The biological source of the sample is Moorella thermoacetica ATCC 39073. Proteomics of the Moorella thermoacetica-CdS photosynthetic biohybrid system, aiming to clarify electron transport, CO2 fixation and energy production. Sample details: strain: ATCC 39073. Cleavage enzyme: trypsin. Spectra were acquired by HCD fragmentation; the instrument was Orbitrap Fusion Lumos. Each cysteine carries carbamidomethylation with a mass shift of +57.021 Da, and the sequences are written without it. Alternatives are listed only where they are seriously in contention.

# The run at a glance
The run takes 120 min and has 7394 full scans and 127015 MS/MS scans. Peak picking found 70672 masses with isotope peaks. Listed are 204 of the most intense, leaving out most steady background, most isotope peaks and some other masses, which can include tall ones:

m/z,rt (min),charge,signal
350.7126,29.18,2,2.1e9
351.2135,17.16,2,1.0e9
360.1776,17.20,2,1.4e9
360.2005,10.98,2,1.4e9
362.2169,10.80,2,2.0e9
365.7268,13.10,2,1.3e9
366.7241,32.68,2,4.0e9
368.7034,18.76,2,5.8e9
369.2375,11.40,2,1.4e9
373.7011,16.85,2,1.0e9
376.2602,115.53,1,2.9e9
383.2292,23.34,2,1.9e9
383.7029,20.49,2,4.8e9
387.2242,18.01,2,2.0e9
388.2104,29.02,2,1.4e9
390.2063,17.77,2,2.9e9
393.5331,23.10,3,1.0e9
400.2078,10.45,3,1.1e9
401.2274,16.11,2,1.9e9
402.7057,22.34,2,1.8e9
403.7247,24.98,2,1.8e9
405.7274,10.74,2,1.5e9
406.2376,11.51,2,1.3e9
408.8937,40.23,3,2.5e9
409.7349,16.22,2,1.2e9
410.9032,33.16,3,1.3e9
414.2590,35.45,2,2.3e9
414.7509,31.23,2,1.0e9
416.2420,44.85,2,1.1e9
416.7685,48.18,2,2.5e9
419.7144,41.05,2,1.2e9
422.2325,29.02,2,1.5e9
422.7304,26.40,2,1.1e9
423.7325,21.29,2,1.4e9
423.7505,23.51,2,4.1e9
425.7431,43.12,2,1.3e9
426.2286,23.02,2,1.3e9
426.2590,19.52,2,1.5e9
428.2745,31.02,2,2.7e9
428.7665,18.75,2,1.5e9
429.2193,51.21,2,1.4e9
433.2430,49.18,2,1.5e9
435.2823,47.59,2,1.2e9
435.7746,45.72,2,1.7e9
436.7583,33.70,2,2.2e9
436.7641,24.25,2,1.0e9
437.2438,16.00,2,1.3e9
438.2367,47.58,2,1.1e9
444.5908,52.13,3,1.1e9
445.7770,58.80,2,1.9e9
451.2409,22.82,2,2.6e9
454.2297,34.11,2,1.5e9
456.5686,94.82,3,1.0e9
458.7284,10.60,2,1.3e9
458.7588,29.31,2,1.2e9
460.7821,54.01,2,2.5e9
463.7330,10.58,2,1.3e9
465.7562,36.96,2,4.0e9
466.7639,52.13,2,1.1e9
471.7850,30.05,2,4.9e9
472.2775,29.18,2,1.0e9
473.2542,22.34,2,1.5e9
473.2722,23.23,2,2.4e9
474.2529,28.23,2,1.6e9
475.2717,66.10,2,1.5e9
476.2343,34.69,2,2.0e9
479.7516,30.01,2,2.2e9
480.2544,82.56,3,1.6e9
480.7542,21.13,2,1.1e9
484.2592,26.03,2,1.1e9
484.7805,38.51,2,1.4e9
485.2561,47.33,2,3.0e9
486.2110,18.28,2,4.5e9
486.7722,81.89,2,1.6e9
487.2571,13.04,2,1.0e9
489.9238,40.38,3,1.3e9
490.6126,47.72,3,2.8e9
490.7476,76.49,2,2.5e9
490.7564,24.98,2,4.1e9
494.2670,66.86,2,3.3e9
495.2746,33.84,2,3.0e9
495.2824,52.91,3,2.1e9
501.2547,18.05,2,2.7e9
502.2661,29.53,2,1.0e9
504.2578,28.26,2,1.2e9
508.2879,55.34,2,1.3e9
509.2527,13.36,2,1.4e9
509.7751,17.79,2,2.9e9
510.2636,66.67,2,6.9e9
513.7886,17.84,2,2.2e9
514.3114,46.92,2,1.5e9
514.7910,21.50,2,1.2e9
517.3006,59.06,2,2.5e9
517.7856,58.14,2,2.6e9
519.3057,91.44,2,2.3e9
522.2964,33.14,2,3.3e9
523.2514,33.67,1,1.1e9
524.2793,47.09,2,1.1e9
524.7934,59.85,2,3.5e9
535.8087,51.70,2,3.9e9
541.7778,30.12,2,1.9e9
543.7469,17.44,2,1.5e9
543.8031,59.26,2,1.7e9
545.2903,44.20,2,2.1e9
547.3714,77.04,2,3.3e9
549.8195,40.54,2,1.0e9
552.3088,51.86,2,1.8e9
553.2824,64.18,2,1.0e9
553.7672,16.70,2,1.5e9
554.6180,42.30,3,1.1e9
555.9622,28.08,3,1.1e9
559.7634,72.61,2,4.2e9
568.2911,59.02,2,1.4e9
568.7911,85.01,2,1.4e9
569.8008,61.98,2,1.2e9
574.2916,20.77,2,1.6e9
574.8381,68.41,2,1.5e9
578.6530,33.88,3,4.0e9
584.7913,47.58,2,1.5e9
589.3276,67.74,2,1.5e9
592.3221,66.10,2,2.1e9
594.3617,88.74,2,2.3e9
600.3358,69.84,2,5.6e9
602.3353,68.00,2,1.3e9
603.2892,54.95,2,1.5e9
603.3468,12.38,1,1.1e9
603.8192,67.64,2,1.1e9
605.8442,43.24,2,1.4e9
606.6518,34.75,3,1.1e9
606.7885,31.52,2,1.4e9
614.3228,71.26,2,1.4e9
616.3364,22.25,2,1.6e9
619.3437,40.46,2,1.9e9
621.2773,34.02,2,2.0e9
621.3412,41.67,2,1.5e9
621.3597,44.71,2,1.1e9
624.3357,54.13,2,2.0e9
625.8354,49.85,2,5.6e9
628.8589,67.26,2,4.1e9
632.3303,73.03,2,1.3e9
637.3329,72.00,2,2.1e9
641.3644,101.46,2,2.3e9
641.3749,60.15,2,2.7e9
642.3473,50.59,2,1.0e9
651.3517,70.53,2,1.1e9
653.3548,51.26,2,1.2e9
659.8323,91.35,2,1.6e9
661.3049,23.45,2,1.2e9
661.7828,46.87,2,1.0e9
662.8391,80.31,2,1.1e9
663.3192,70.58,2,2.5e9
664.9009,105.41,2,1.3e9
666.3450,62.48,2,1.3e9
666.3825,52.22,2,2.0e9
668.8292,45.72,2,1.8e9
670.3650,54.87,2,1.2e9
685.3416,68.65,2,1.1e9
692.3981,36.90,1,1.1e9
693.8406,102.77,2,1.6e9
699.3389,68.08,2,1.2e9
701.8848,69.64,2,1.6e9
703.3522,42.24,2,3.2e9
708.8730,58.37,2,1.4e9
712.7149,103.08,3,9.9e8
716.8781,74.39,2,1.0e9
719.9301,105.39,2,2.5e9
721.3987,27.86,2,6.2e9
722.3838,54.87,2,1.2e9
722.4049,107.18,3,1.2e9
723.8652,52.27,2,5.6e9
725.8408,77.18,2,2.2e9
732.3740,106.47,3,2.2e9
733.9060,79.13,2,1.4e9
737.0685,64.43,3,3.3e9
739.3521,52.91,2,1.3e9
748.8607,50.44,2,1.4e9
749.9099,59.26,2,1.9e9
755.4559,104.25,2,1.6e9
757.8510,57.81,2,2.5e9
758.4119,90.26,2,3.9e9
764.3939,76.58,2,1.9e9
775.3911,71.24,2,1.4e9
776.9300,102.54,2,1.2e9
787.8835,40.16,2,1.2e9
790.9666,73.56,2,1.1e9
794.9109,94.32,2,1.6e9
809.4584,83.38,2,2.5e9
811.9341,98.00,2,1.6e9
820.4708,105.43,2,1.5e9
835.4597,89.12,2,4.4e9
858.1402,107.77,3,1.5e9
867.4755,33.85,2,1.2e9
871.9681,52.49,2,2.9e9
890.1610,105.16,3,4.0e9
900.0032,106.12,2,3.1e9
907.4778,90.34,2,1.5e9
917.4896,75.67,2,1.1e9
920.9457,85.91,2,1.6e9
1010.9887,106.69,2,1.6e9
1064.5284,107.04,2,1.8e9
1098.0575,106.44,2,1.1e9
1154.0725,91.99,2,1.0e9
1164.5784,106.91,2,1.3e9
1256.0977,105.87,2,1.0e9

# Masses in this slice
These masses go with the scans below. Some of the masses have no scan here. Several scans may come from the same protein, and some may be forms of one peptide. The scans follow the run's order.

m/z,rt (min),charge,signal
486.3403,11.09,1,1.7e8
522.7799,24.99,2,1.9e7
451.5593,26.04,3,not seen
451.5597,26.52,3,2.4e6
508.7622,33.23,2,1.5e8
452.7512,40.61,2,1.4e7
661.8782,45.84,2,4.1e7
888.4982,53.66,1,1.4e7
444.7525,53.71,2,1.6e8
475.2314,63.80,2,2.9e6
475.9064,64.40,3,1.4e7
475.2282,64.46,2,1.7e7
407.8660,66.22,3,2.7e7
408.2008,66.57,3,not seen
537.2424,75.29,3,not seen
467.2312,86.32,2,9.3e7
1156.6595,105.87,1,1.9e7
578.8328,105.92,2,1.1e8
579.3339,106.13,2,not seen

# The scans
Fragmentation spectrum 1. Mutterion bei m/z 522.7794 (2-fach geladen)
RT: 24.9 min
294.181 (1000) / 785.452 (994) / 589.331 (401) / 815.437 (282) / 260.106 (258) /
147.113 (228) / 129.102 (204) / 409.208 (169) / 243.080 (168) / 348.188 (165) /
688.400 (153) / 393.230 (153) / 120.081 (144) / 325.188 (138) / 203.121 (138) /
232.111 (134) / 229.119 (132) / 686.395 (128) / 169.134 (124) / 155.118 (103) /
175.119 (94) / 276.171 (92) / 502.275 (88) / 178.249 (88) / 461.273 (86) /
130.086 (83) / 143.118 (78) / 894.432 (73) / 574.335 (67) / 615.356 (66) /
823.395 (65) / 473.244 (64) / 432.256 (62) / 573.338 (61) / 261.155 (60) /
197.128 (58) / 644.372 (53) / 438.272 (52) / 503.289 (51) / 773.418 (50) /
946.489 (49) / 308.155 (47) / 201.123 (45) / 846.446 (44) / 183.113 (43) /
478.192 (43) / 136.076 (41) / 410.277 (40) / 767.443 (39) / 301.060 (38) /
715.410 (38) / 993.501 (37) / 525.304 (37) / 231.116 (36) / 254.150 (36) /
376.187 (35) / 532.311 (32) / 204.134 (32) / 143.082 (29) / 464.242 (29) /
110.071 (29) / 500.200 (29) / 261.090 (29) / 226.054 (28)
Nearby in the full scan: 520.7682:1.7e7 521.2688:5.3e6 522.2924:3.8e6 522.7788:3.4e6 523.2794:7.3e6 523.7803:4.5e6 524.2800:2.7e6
Interpreted peaks: 147.11 [y1]; 204.13 [y2]; 261.16 [y3]; 348.19 [y4]; 461.27 [y5]; 532.31 [y6]; 589.33 [y7]; 688.40 [y8]; 785.45 [y9]; 393.23 [y9++]; 473.24 [y10++]; 260.11 [b2]; 129.10 [y1-H2O]; 130.09 [y1-NH3]; 767.44 [y9-H2O]; 464.24 [y10-H2O++]; 232.11 [a2]; 254.15 [internal PVG]; 325.19 [internal PVGA]; 438.27 [internal PVGAI]; 525.30 [internal PVGAIS]
Interpretation: VCPVGAISGGK - 99%

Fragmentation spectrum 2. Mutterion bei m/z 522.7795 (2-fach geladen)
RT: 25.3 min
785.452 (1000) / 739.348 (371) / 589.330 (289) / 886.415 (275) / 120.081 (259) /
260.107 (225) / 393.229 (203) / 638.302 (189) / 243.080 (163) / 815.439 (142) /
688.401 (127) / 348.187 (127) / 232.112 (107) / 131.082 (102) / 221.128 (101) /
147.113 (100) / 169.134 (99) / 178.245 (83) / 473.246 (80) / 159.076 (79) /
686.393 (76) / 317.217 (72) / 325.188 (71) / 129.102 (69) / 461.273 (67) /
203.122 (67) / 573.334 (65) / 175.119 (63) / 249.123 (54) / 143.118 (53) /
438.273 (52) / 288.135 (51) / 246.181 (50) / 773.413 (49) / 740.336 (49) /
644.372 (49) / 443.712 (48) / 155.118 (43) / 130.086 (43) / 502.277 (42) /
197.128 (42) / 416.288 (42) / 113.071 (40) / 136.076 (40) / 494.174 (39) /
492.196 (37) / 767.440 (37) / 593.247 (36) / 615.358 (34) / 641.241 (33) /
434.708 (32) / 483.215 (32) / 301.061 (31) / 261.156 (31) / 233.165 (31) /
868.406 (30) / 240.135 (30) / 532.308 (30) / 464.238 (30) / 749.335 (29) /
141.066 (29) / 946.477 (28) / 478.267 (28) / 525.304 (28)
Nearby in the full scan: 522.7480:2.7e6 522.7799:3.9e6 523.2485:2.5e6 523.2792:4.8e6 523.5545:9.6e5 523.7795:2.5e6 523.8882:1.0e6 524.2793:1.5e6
The same precursor as scan 1 and at about the same time. Recurring here: scan 1's y4, y5, y6, y7, y8, y9, y9++ and y10++.
Interpreted peaks: 147.11 [y1]; 261.16 [y3]; 348.19 [y4]; 461.27 [y5]; 532.31 [y6]; 589.33 [y7]; 688.40 [y8]; 785.45 [y9]; 393.23 [y9++]; 473.25 [y10++]; 260.11 [b2]; 129.10 [y1-H2O]; 130.09 [y1-NH3]; 767.44 [y9-H2O]; 464.24 [y10-H2O++]; 232.11 [a2]; 169.13 [internal PV-CO]; 197.13 [internal PV]; 325.19 [internal PVGA]; 438.27 [internal PVGAI]; 525.30 [internal PVGAIS]
Interpretation: VCPVGAISGGK - 99%

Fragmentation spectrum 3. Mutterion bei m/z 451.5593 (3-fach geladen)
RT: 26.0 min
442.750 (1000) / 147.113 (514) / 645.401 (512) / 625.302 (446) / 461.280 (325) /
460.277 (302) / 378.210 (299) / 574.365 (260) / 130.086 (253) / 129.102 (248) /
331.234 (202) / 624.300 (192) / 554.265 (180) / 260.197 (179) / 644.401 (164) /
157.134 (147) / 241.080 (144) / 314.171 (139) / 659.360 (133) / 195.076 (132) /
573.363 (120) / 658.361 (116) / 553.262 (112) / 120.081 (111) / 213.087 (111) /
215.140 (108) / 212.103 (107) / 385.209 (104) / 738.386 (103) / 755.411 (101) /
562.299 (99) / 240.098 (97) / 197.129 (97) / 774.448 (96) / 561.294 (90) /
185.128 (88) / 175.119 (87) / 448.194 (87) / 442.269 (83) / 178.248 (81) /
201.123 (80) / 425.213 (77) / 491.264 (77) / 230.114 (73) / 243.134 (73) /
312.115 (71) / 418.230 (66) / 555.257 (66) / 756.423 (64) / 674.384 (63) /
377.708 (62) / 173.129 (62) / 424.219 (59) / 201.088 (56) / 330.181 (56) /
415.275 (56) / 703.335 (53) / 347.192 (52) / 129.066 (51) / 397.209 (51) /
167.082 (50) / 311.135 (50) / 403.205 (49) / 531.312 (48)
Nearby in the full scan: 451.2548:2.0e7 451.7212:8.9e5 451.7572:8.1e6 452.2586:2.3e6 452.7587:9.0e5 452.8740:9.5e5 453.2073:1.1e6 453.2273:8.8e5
Interpreted peaks: 147.11 [y1]; 260.20 [y2]; 491.26 [y4]; 562.30 [y5]; 659.36 [y6]; 330.18 [y6++]; 201.09 [b2]; 129.10 [y1-H2O]; 130.09 [y1-NH3]; 403.21 [y3-NH3]; 448.19 [b4-H2O]
Interpretation: EAHQIDPAACIK - 98%
Another precursor seems to contribute: QEALEAIK (2+), giving 331.23 [y3]; 460.28 [y4]; 573.36 [y5]; 644.40 [y6]

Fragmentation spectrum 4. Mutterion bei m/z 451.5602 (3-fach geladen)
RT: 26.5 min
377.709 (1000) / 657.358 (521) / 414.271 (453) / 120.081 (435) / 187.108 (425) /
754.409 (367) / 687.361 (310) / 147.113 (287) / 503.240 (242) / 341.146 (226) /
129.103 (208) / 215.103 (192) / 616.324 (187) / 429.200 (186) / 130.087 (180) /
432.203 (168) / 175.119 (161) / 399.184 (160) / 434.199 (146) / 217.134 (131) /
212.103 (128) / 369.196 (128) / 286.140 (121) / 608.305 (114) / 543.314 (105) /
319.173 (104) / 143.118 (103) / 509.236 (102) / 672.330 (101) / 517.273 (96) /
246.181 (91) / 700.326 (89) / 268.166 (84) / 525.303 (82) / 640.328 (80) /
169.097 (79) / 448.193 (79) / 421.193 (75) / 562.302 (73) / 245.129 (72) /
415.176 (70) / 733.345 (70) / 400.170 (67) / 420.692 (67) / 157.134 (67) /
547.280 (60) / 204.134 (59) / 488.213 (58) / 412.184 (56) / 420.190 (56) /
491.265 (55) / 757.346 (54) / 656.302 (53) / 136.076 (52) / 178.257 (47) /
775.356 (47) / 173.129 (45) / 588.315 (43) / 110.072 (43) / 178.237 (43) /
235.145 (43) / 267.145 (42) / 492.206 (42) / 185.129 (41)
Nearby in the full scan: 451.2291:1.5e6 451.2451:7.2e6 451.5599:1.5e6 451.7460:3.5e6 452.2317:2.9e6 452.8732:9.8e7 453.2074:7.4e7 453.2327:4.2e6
Same precursor as scan 3 and at about the same time. The peaks in common include that scan's y1, y4 and y5.
Interpreted peaks: 147.11 [y1]; 491.27 [y4]; 562.30 [y5]; 129.10 [y1-H2O]; 130.09 [y1-NH3]; 757.35 [y7-NH3]; 448.19 [b4-H2O]; 110.07 [immonium H]
Interpretation: EAHQIDPAACIK - 90%
Another precursor seems to contribute: FPNEPAVK (2+), giving 245.13 [b2]; 246.18 [y2]; 414.27 [y4]; 488.21 [b4]; 543.31 [y5]; 656.30 [b6]; 657.36 [y6]; 754.41 [y7]

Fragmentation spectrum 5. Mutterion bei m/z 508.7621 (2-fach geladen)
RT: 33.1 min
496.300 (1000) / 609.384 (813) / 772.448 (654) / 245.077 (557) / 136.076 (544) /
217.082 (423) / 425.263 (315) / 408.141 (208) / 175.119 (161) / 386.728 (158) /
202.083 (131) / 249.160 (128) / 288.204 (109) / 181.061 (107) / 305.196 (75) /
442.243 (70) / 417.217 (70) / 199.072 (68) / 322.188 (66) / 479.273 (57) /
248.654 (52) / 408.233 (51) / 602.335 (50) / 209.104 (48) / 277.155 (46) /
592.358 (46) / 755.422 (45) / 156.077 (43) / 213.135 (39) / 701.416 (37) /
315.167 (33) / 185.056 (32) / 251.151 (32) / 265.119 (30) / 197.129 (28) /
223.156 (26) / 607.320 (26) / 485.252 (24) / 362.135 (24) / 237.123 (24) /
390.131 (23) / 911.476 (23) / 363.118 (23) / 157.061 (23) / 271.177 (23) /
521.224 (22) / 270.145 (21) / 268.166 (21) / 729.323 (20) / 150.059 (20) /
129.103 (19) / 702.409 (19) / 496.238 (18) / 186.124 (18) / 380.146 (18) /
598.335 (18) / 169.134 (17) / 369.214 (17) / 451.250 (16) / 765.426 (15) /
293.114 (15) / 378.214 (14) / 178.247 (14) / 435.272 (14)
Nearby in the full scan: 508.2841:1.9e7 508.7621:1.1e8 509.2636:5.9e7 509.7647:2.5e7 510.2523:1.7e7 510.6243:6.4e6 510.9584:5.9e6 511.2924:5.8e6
Interpreted peaks: 175.12 [y1]; 288.20 [y2]; 425.26 [y3]; 496.30 [y4]; 248.65 [y4++]; 609.38 [y5]; 305.20 [y5++]; 772.45 [y6]; 386.73 [y6++]; 451.25 [y7++]; 245.08 [b2]; 408.14 [b3]; 521.22 [b4]; 729.32 [b6]; 271.18 [y2-NH3]; 408.23 [y3-NH3]; 479.27 [y4-NH3]; 592.36 [y5-NH3]; 755.42 [y6-NH3]; 378.21 [y6-NH3++]; 442.24 [y7-H2O++]; 390.13 [b3-H2O]; 217.08 [a2]; 380.15 [a3]; 209.10 [internal AH]; 223.16 [internal HI-CO]; 249.16 [internal YL-CO]; 251.15 [internal HI]; 265.12 [internal EY-CO]; 277.16 [internal YL]; 293.11 [internal EY]; 322.19 [internal LAH]; 435.27 [internal LAHI]; 485.25 [internal YLAH]; 136.08 [immonium Y]
Interpretation: DEYLAHIR - 99%

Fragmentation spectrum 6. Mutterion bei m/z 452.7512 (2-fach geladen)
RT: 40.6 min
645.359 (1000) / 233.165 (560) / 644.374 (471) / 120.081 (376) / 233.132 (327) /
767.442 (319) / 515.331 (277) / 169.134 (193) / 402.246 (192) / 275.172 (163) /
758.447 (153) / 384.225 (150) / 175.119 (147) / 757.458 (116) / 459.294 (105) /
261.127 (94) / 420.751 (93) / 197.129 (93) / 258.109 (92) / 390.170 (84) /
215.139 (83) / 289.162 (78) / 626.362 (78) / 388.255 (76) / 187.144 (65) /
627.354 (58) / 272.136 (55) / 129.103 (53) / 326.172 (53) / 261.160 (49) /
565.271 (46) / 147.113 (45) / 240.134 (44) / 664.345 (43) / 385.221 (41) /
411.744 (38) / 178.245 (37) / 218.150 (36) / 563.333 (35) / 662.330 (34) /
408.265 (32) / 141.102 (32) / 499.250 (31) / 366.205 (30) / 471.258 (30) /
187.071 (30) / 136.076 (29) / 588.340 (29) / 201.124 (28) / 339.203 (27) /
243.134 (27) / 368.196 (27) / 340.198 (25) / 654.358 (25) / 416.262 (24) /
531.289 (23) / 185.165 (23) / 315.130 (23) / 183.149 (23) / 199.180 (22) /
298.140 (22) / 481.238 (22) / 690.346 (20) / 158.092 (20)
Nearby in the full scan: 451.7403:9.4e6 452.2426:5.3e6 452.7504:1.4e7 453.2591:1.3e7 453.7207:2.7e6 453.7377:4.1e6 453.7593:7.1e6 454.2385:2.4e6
Interpreted peaks: 175.12 [y1]; 289.16 [y2]; 402.25 [y3]; 515.33 [y4]; 644.37 [y5]; 757.46 [y6]; 261.13 [b2]; 390.17 [b3]; 158.09 [y1-NH3]; 272.14 [y2-NH3]; 385.22 [y3-NH3]; 626.36 [y5-H2O]; 197.13 [b2-CH4SO]; 326.17 [b3-CH4SO]; 233.13 [a2]; 420.75 [precursor-CH4SO++]
Interpretation: M(ox)LEILNR - 99%
Another precursor seems to contribute: FIGEALGAK (2+), giving 147.11 [y1]; 218.15 [y2]; 261.16 [b2]; 275.17 [y3]; 388.26 [y4]; 459.29 [y5]; 588.34 [y6]; 645.36 [y7]; 758.45 [y8]

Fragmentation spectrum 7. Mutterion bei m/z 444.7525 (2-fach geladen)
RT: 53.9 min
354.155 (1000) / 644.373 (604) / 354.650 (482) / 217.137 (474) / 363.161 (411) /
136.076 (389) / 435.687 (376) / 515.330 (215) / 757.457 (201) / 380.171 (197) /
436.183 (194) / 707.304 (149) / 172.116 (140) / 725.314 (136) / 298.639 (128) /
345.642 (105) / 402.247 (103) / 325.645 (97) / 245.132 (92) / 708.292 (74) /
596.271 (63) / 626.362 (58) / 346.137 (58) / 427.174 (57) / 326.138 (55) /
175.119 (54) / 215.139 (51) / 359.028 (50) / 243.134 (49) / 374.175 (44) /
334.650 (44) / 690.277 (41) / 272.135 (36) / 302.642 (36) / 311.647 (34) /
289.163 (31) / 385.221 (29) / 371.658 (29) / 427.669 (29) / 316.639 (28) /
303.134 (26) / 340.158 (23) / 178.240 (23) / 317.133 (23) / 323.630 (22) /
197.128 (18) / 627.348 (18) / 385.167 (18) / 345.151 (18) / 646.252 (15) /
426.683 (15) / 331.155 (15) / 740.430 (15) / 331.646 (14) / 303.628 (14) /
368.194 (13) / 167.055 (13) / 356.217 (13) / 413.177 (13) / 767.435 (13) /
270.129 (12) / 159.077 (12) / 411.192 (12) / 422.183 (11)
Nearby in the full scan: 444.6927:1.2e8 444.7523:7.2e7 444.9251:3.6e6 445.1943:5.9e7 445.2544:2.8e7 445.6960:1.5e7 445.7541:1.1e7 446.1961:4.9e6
Compared with scan 6, the neutral mass is about 16.00 Da lighter. The peaks in common include that scan's y1, y2, y3, y4, y5 and y6. Shifted by that mass: scan 6's b2 to 245.13, b3 to 374.18.
Interpreted peaks: 175.12 [y1]; 289.16 [y2]; 402.25 [y3]; 515.33 [y4]; 644.37 [y5]; 757.46 [y6]; 245.13 [b2]; 374.18 [b3]; 272.14 [y2-NH3]; 385.22 [y3-NH3]; 626.36 [y5-H2O]; 627.35 [y5-NH3]; 740.43 [y6-NH3]; 217.14 [a2]; 356.22 [internal LEI]
Interpretation: MLEILNR - 99%

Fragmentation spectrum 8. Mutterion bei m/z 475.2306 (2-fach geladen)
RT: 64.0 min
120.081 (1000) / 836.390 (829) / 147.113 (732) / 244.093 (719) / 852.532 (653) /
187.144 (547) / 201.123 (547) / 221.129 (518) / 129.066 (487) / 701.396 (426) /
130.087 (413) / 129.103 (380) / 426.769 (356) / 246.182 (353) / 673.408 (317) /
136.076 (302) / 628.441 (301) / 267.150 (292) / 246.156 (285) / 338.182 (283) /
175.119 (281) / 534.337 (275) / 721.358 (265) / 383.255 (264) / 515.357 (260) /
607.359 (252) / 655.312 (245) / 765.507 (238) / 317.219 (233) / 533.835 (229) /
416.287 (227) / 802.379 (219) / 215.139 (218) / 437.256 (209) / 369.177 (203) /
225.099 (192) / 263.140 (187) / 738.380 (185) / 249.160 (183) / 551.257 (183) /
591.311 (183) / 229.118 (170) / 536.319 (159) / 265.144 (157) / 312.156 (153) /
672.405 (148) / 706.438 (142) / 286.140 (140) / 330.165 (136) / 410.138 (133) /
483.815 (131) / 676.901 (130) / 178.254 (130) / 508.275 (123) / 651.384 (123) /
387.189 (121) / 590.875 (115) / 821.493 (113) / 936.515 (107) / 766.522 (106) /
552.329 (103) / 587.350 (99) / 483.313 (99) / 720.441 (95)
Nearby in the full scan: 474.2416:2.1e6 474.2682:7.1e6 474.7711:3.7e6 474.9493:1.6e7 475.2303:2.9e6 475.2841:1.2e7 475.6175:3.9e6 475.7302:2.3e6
Interpreted peaks: 147.11 [y1]; 246.18 [y2]; 508.28 [y4]; 655.31 [y5]; 802.38 [y6]; 129.10 [y1-H2O]; 130.09 [y1-NH3]; 591.31 [y5-CH4SO]; 738.38 [y6-CH4SO]; 267.15 [a2]; 120.08 [immonium F]
Interpretation: FFM(ox)DFVK - 99%
Another precursor seems to contribute: AGDLTISHLVVAVK (3+), giving 129.07 [b2]; 244.09 [b3]; 317.22 [y3]; 416.29 [y4]; 515.36 [y5]; 628.44 [y6]; 852.53 [y8]

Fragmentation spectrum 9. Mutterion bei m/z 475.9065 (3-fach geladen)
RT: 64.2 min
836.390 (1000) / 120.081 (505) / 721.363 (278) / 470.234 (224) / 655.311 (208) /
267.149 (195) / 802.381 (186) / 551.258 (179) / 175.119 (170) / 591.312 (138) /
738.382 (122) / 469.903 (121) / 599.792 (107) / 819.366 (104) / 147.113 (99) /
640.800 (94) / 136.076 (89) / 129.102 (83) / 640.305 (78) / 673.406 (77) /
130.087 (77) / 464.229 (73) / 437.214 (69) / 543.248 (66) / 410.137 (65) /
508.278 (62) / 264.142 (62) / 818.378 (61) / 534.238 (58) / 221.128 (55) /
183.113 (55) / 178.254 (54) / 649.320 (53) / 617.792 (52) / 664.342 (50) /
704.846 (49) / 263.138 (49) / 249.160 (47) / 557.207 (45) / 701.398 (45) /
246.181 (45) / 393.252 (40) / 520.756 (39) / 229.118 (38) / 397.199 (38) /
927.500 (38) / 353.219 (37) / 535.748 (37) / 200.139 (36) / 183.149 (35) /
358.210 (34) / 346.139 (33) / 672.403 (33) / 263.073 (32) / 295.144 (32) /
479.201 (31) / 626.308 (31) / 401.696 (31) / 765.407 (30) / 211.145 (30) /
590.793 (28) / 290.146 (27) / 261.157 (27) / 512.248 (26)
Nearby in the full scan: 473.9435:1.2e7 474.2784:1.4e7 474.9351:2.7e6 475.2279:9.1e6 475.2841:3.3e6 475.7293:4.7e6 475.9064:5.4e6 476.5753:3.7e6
Interpreted peaks: 147.11 [y1]; 261.16 [y3]; 358.21 [y4]; 543.25 [y11++]; 599.79 [y12++]; 649.32 [y13++]; 129.10 [y1-H2O]; 130.09 [y1-NH3]; 534.24 [y11-H2O++]; 590.79 [y12-H2O++]; 200.14 [a2]; 469.90 [precursor-H2O+++]; 470.23 [precursor-NH3+++]; 136.08 [immonium Y]
Interpretation: QVIYEIGGGIPGGK plus a calcium ion in place of two protons (+37.947 Da), site not determined - 35%

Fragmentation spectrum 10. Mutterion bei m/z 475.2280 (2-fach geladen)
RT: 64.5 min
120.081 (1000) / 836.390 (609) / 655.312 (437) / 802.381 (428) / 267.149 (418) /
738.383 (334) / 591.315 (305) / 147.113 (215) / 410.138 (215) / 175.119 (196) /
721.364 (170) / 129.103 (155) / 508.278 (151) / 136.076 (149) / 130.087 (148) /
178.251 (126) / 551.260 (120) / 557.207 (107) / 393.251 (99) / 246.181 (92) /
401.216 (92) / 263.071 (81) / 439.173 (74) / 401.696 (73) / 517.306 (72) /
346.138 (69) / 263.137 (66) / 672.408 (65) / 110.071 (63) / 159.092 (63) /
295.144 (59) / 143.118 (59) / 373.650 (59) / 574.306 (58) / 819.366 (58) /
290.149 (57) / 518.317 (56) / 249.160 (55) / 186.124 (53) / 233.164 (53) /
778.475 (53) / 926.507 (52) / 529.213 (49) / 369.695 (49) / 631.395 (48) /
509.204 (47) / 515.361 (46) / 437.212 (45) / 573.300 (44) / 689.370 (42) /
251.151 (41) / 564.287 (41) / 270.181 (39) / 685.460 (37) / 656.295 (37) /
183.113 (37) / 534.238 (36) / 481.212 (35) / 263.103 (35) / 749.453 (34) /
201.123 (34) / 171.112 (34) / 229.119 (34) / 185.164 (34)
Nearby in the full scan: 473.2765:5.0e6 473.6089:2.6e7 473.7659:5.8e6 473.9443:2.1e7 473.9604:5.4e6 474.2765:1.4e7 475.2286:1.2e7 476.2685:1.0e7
The same precursor as scan 8 and at about the same time. Recurring here: that scan's y1, y2, y4, y5 and y6.
Interpreted peaks: 147.11 [y1]; 246.18 [y2]; 393.25 [y3]; 508.28 [y4]; 655.31 [y5]; 802.38 [y6]; 401.70 [y6++]; 295.14 [b2]; 557.21 [b4]; 129.10 [y1-H2O]; 130.09 [y1-NH3]; 591.32 [y5-CH4SO]; 738.38 [y6-CH4SO]; 369.70 [y6-CH4SO++]; 267.15 [a2]; 529.21 [a4]; 263.07 [internal M(ox)D]; 263.10 [internal DF]; 410.14 [internal FM(ox)D]; 509.20 [internal M(ox)DFV]; 120.08 [immonium F]
Interpretation: FFM(ox)DFVK - 99%

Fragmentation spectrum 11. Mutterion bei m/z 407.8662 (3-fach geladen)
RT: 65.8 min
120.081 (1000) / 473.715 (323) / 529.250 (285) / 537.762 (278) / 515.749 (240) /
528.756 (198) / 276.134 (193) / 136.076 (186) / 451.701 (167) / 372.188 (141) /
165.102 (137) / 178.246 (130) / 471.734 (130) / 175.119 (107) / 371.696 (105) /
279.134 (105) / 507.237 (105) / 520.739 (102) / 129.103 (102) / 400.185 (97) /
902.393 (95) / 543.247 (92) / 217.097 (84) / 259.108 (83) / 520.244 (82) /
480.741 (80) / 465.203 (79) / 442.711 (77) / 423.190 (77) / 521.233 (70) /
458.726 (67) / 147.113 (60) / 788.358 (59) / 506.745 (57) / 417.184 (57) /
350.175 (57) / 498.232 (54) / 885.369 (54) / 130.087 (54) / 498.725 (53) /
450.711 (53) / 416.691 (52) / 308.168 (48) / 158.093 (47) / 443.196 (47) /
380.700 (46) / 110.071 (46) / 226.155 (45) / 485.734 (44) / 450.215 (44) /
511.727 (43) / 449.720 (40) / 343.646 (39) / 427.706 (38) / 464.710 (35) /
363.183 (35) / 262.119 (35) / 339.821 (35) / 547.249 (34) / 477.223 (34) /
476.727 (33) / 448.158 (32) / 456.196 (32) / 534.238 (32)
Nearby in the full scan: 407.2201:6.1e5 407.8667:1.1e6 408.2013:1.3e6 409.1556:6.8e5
Interpreted peaks: 175.12 [y1]; 788.36 [b6]; 423.19 [b7++]; 473.72 [b8++]; 158.09 [y1-NH3]; 464.71 [b8-H2O++]; 465.20 [b8-NH3++]
Interpretation: CTPCRIGTTR - 40%

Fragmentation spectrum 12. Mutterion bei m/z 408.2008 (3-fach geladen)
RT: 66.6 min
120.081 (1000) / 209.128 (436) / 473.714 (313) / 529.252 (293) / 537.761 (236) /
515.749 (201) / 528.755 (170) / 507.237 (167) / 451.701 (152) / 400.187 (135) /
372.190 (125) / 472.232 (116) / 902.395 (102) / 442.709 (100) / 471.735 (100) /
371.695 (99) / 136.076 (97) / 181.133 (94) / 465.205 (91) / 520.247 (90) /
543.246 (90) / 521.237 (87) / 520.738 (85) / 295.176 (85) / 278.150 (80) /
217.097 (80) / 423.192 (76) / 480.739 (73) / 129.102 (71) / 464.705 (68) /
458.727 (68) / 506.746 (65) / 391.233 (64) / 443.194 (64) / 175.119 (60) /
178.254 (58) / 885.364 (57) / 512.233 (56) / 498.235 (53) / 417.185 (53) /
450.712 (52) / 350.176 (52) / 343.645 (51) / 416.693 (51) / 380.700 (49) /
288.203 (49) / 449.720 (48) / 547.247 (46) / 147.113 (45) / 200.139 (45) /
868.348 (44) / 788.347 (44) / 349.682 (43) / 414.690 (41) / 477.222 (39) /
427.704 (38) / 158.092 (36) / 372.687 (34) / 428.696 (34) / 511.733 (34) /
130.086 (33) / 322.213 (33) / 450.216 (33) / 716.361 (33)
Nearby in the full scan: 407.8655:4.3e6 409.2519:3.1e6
Interpreted peaks: 175.12 [y1]; 788.35 [b6]; 423.19 [b7++]; 473.71 [b8++]; 158.09 [y1-NH3]; 464.71 [b8-H2O++]; 465.21 [b8-NH3++]
Interpretation: CTPCRIGTTR picked at isotope +1 - 40%

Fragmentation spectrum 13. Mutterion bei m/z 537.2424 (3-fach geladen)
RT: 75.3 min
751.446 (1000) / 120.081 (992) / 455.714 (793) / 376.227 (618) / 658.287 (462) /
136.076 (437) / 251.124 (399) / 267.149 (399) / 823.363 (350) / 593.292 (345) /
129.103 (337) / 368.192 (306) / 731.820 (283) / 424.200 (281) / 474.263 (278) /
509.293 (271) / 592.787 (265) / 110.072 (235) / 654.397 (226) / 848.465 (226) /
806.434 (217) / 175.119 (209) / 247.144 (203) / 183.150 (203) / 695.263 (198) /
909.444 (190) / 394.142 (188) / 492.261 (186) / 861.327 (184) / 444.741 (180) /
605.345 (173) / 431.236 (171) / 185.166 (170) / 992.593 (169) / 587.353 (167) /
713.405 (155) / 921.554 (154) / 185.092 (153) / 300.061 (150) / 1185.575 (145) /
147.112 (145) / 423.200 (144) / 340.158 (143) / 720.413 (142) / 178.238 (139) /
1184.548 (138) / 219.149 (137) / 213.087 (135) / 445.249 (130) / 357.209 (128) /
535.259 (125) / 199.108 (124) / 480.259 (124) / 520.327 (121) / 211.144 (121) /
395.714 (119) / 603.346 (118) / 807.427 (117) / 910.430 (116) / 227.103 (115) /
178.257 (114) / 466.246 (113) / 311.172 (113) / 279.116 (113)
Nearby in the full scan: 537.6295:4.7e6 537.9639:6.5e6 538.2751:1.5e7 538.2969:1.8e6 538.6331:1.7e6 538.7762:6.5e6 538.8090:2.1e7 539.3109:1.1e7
Interpreted peaks: 147.11 [y1]; 695.26 [y6]; 823.36 [y7]; 535.26 [y9++]; 658.29 [y11++]; 731.82 [y12++]; 129.10 [y1-H2O]; 267.15 [a2]; 394.14 [internal FMD]; 120.08 [immonium F]
Interpretation: FFMDFVKDESCGK - 90%

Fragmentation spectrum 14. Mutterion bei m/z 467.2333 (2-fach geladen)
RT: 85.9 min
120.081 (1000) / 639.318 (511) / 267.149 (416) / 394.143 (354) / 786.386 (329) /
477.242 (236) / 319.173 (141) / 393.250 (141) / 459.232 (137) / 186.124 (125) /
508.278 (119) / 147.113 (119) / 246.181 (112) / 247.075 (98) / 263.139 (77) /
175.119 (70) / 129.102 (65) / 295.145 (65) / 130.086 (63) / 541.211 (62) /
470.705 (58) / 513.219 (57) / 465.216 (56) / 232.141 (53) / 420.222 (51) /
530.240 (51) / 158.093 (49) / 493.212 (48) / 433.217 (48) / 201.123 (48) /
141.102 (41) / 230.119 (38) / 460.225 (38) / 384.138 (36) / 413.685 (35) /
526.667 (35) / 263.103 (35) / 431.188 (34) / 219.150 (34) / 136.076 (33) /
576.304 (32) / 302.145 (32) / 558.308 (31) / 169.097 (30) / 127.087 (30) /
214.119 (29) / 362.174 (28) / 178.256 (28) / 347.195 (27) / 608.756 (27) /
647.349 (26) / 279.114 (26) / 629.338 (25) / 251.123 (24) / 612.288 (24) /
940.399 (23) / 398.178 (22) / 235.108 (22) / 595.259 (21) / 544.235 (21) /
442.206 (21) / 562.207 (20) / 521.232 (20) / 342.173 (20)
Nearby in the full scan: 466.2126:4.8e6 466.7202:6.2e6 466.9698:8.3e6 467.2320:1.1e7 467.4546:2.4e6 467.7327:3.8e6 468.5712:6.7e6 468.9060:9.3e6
Compared with scan 10, the neutral mass is about 15.99 Da lighter. Shared peaks include that scan's b2, y1, y2, y3 and y4. Shifted by that mass: scan 10's b4 to 541.21, y5 to 639.32, y6 to 786.39.
Interpreted peaks: 147.11 [y1]; 246.18 [y2]; 393.25 [y3]; 508.28 [y4]; 639.32 [y5]; 786.39 [y6]; 295.15 [b2]; 541.21 [b4]; 129.10 [y1-H2O]; 130.09 [y1-NH3]; 267.15 [a2]; 513.22 [a4]; 235.11 [internal DF-CO]; 247.08 [internal MD]; 251.12 [internal FM-CO]; 263.10 [internal DF]; 279.11 [internal FM]; 362.17 [internal DFV]; 394.14 [internal FMD]; 493.21 [internal MDFV]; 120.08 [immonium F]
Interpretation: FFMDFVK - 99%

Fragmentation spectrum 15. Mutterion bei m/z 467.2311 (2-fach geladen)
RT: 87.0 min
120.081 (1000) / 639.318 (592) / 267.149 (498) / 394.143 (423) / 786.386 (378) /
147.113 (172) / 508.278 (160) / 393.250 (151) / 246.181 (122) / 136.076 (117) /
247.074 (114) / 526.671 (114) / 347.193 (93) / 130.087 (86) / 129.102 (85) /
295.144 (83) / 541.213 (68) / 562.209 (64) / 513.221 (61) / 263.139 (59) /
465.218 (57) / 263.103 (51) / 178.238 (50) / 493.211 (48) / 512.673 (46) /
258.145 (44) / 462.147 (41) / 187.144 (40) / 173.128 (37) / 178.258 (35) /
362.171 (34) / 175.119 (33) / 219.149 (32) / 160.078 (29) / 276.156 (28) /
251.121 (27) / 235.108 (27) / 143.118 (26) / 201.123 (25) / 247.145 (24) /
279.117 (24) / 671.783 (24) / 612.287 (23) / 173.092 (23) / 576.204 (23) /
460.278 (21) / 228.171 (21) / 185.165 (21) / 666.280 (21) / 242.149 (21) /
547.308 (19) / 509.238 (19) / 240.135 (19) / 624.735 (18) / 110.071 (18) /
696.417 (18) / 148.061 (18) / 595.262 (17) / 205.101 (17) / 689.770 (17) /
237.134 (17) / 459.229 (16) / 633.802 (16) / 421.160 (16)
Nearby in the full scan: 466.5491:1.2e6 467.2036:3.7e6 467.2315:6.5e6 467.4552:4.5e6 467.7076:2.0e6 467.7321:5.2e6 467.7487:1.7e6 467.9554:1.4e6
Same precursor as scan 14. Shared peaks include that scan's b2, b4, y1, y2, y3, y4, y5 and y6.
Interpreted peaks: 147.11 [y1]; 246.18 [y2]; 393.25 [y3]; 508.28 [y4]; 639.32 [y5]; 786.39 [y6]; 295.14 [b2]; 541.21 [b4]; 129.10 [y1-H2O]; 130.09 [y1-NH3]; 228.17 [y2-H2O]; 267.15 [a2]; 513.22 [a4]; 219.15 [internal FV-CO]; 235.11 [internal DF-CO]; 247.07 [internal MD]; 247.15 [internal FV]; 251.12 [internal FM-CO]; 263.10 [internal DF]; 279.12 [internal FM]; 362.17 [internal DFV]; 394.14 [internal FMD]; 493.21 [internal MDFV]; 120.08 [immonium F]
Interpretation: FFMDFVK - 99%

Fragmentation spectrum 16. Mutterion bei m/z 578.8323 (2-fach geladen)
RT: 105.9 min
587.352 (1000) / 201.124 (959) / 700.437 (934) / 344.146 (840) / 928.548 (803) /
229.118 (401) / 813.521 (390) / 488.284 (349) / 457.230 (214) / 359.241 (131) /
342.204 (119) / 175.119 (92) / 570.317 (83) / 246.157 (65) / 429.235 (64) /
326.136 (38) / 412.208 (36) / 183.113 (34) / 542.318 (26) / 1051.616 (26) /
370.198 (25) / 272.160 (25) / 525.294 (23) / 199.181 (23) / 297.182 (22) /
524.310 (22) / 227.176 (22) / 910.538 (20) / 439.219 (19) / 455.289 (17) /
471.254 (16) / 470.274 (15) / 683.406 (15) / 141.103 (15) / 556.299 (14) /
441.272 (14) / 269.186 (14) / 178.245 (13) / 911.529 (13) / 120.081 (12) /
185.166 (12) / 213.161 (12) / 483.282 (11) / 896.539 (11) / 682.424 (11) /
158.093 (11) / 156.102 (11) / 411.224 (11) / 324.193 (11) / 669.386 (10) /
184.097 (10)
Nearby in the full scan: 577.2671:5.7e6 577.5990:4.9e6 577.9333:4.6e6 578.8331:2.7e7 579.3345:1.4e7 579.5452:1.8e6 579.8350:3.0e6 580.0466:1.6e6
Interpreted peaks: 175.12 [y1]; 246.16 [y2]; 359.24 [y3]; 488.28 [y4]; 587.35 [y5]; 700.44 [y6]; 813.52 [y7]; 928.55 [y8]; 229.12 [b2]; 344.15 [b3]; 457.23 [b4]; 570.32 [b5]; 669.39 [b6]; 158.09 [y1-NH3]; 470.27 [y4-H2O]; 471.25 [y4-NH3]; 682.42 [y6-H2O]; 683.41 [y6-NH3]; 910.54 [y8-H2O]; 911.53 [y8-NH3]; 326.14 [b3-H2O]; 439.22 [b4-H2O]; 201.12 [a2]; 429.24 [a4]; 542.32 [a5]; 185.17 [internal LV-CO]; 199.18 [internal LL-CO]; 213.16 [internal LV]; 227.18 [internal LL]; 342.20 [internal LDL]; 441.27 [internal DLLV]; 455.29 [internal LDLL]
Interpretation: DLDLLVELAR - 99%

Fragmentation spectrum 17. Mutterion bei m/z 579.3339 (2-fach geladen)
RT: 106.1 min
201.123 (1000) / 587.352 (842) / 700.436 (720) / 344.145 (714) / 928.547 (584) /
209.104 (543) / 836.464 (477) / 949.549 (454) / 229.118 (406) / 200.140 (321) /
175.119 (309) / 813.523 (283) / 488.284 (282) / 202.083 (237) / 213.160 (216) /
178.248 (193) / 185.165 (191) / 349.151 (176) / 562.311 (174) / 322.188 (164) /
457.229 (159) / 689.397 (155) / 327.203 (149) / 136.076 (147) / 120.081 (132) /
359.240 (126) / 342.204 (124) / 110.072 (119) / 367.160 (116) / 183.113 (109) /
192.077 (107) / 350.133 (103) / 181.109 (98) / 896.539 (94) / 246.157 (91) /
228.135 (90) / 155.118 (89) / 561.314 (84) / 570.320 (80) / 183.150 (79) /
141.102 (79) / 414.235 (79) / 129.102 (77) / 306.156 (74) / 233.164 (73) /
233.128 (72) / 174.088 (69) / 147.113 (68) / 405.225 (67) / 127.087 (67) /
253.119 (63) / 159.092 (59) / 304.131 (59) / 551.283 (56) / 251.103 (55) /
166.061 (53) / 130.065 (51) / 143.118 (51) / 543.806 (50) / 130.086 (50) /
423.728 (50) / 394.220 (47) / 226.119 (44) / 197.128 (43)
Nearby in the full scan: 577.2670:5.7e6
Interpreted peaks: 175.12 [y1]; 246.16 [y2]; 359.24 [y3]; 488.28 [y4]; 587.35 [y5]; 700.44 [y6]; 813.52 [y7]; 928.55 [y8]; 229.12 [b2]; 344.15 [b3]; 457.23 [b4]; 570.32 [b5]; 201.12 [a2]; 185.17 [internal LV-CO]; 213.16 [internal LV]; 342.20 [internal LDL]
Interpretation: DLDLLVELAR picked at isotope +1 - 99%

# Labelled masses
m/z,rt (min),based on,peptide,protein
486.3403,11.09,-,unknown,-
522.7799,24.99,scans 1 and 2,VCPVGAISGGK,NAD(P)-dependent iron-only hydrogenase diaphorase component flavoprotein (Q2RHR9)
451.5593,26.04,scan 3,EAHQIDPAACIK,NAD(P)-dependent iron-only hydrogenase diaphorase component flavoprotein (Q2RHR9)
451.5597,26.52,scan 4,EAHQIDPAACIK,NAD(P)-dependent iron-only hydrogenase diaphorase component flavoprotein (Q2RHR9)
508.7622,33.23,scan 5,DEYLAHIR,NAD(P)-dependent iron-only hydrogenase diaphorase component flavoprotein (Q2RHR9)
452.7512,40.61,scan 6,M(ox)LEILNR,NAD(P)-dependent iron-only hydrogenase diaphorase component flavoprotein (Q2RHR9)
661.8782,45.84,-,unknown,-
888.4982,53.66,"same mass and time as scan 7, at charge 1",MLEILNR,NAD(P)-dependent iron-only hydrogenase diaphorase component flavoprotein (Q2RHR9)
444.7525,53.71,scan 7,MLEILNR,NAD(P)-dependent iron-only hydrogenase diaphorase component flavoprotein (Q2RHR9)
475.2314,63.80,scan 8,FFM(ox)DFVK,NAD(P)-dependent iron-only hydrogenase diaphorase component flavoprotein (Q2RHR9)
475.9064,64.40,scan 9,QVIYEIGGGIPGGK + a calcium ion in place of two protons (+37.947 Da) (site open) (only a guess),"NAD(P)-dependent iron-only hydrogenase diaphorase component flavoprotein (Q2RHR9), if the peptide is right"
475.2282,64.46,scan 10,FFM(ox)DFVK,NAD(P)-dependent iron-only hydrogenase diaphorase component flavoprotein (Q2RHR9)
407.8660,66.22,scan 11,CTPCRIGTTR (only a guess),"NAD(P)-dependent iron-only hydrogenase diaphorase component flavoprotein (Q2RHR9), if the peptide is right"
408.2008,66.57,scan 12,CTPCRIGTTR picked at isotope +1 (only a guess),"NAD(P)-dependent iron-only hydrogenase diaphorase component flavoprotein (Q2RHR9), if the peptide is right"
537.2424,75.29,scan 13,FFMDFVKDESCGK,NAD(P)-dependent iron-only hydrogenase diaphorase component flavoprotein (Q2RHR9)
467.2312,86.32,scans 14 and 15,FFMDFVK,NAD(P)-dependent iron-only hydrogenase diaphorase component flavoprotein (Q2RHR9)
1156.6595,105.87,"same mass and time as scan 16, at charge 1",DLDLLVELAR,NAD(P)-dependent iron-only hydrogenase diaphorase component flavoprotein (Q2RHR9)
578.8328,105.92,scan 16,DLDLLVELAR,NAD(P)-dependent iron-only hydrogenase diaphorase component flavoprotein (Q2RHR9)
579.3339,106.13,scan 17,DLDLLVELAR picked at isotope +1,NAD(P)-dependent iron-only hydrogenase diaphorase component flavoprotein (Q2RHR9)

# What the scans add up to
- Scans 1, 2, 3, 4, 5, 6, 7, 8, 10, 13, 14, 15, 16 and 17: 7 peptides of NAD(P)-dependent iron-only hydrogenase diaphorase component flavoprotein (Moth_1718, Q2RHR9). These scans cover residues 467-479, 490-496, 506-515, 542-549, 580-590 and 592-603 of its 619 residues. Scans 9, 11 and 12 may belong here too.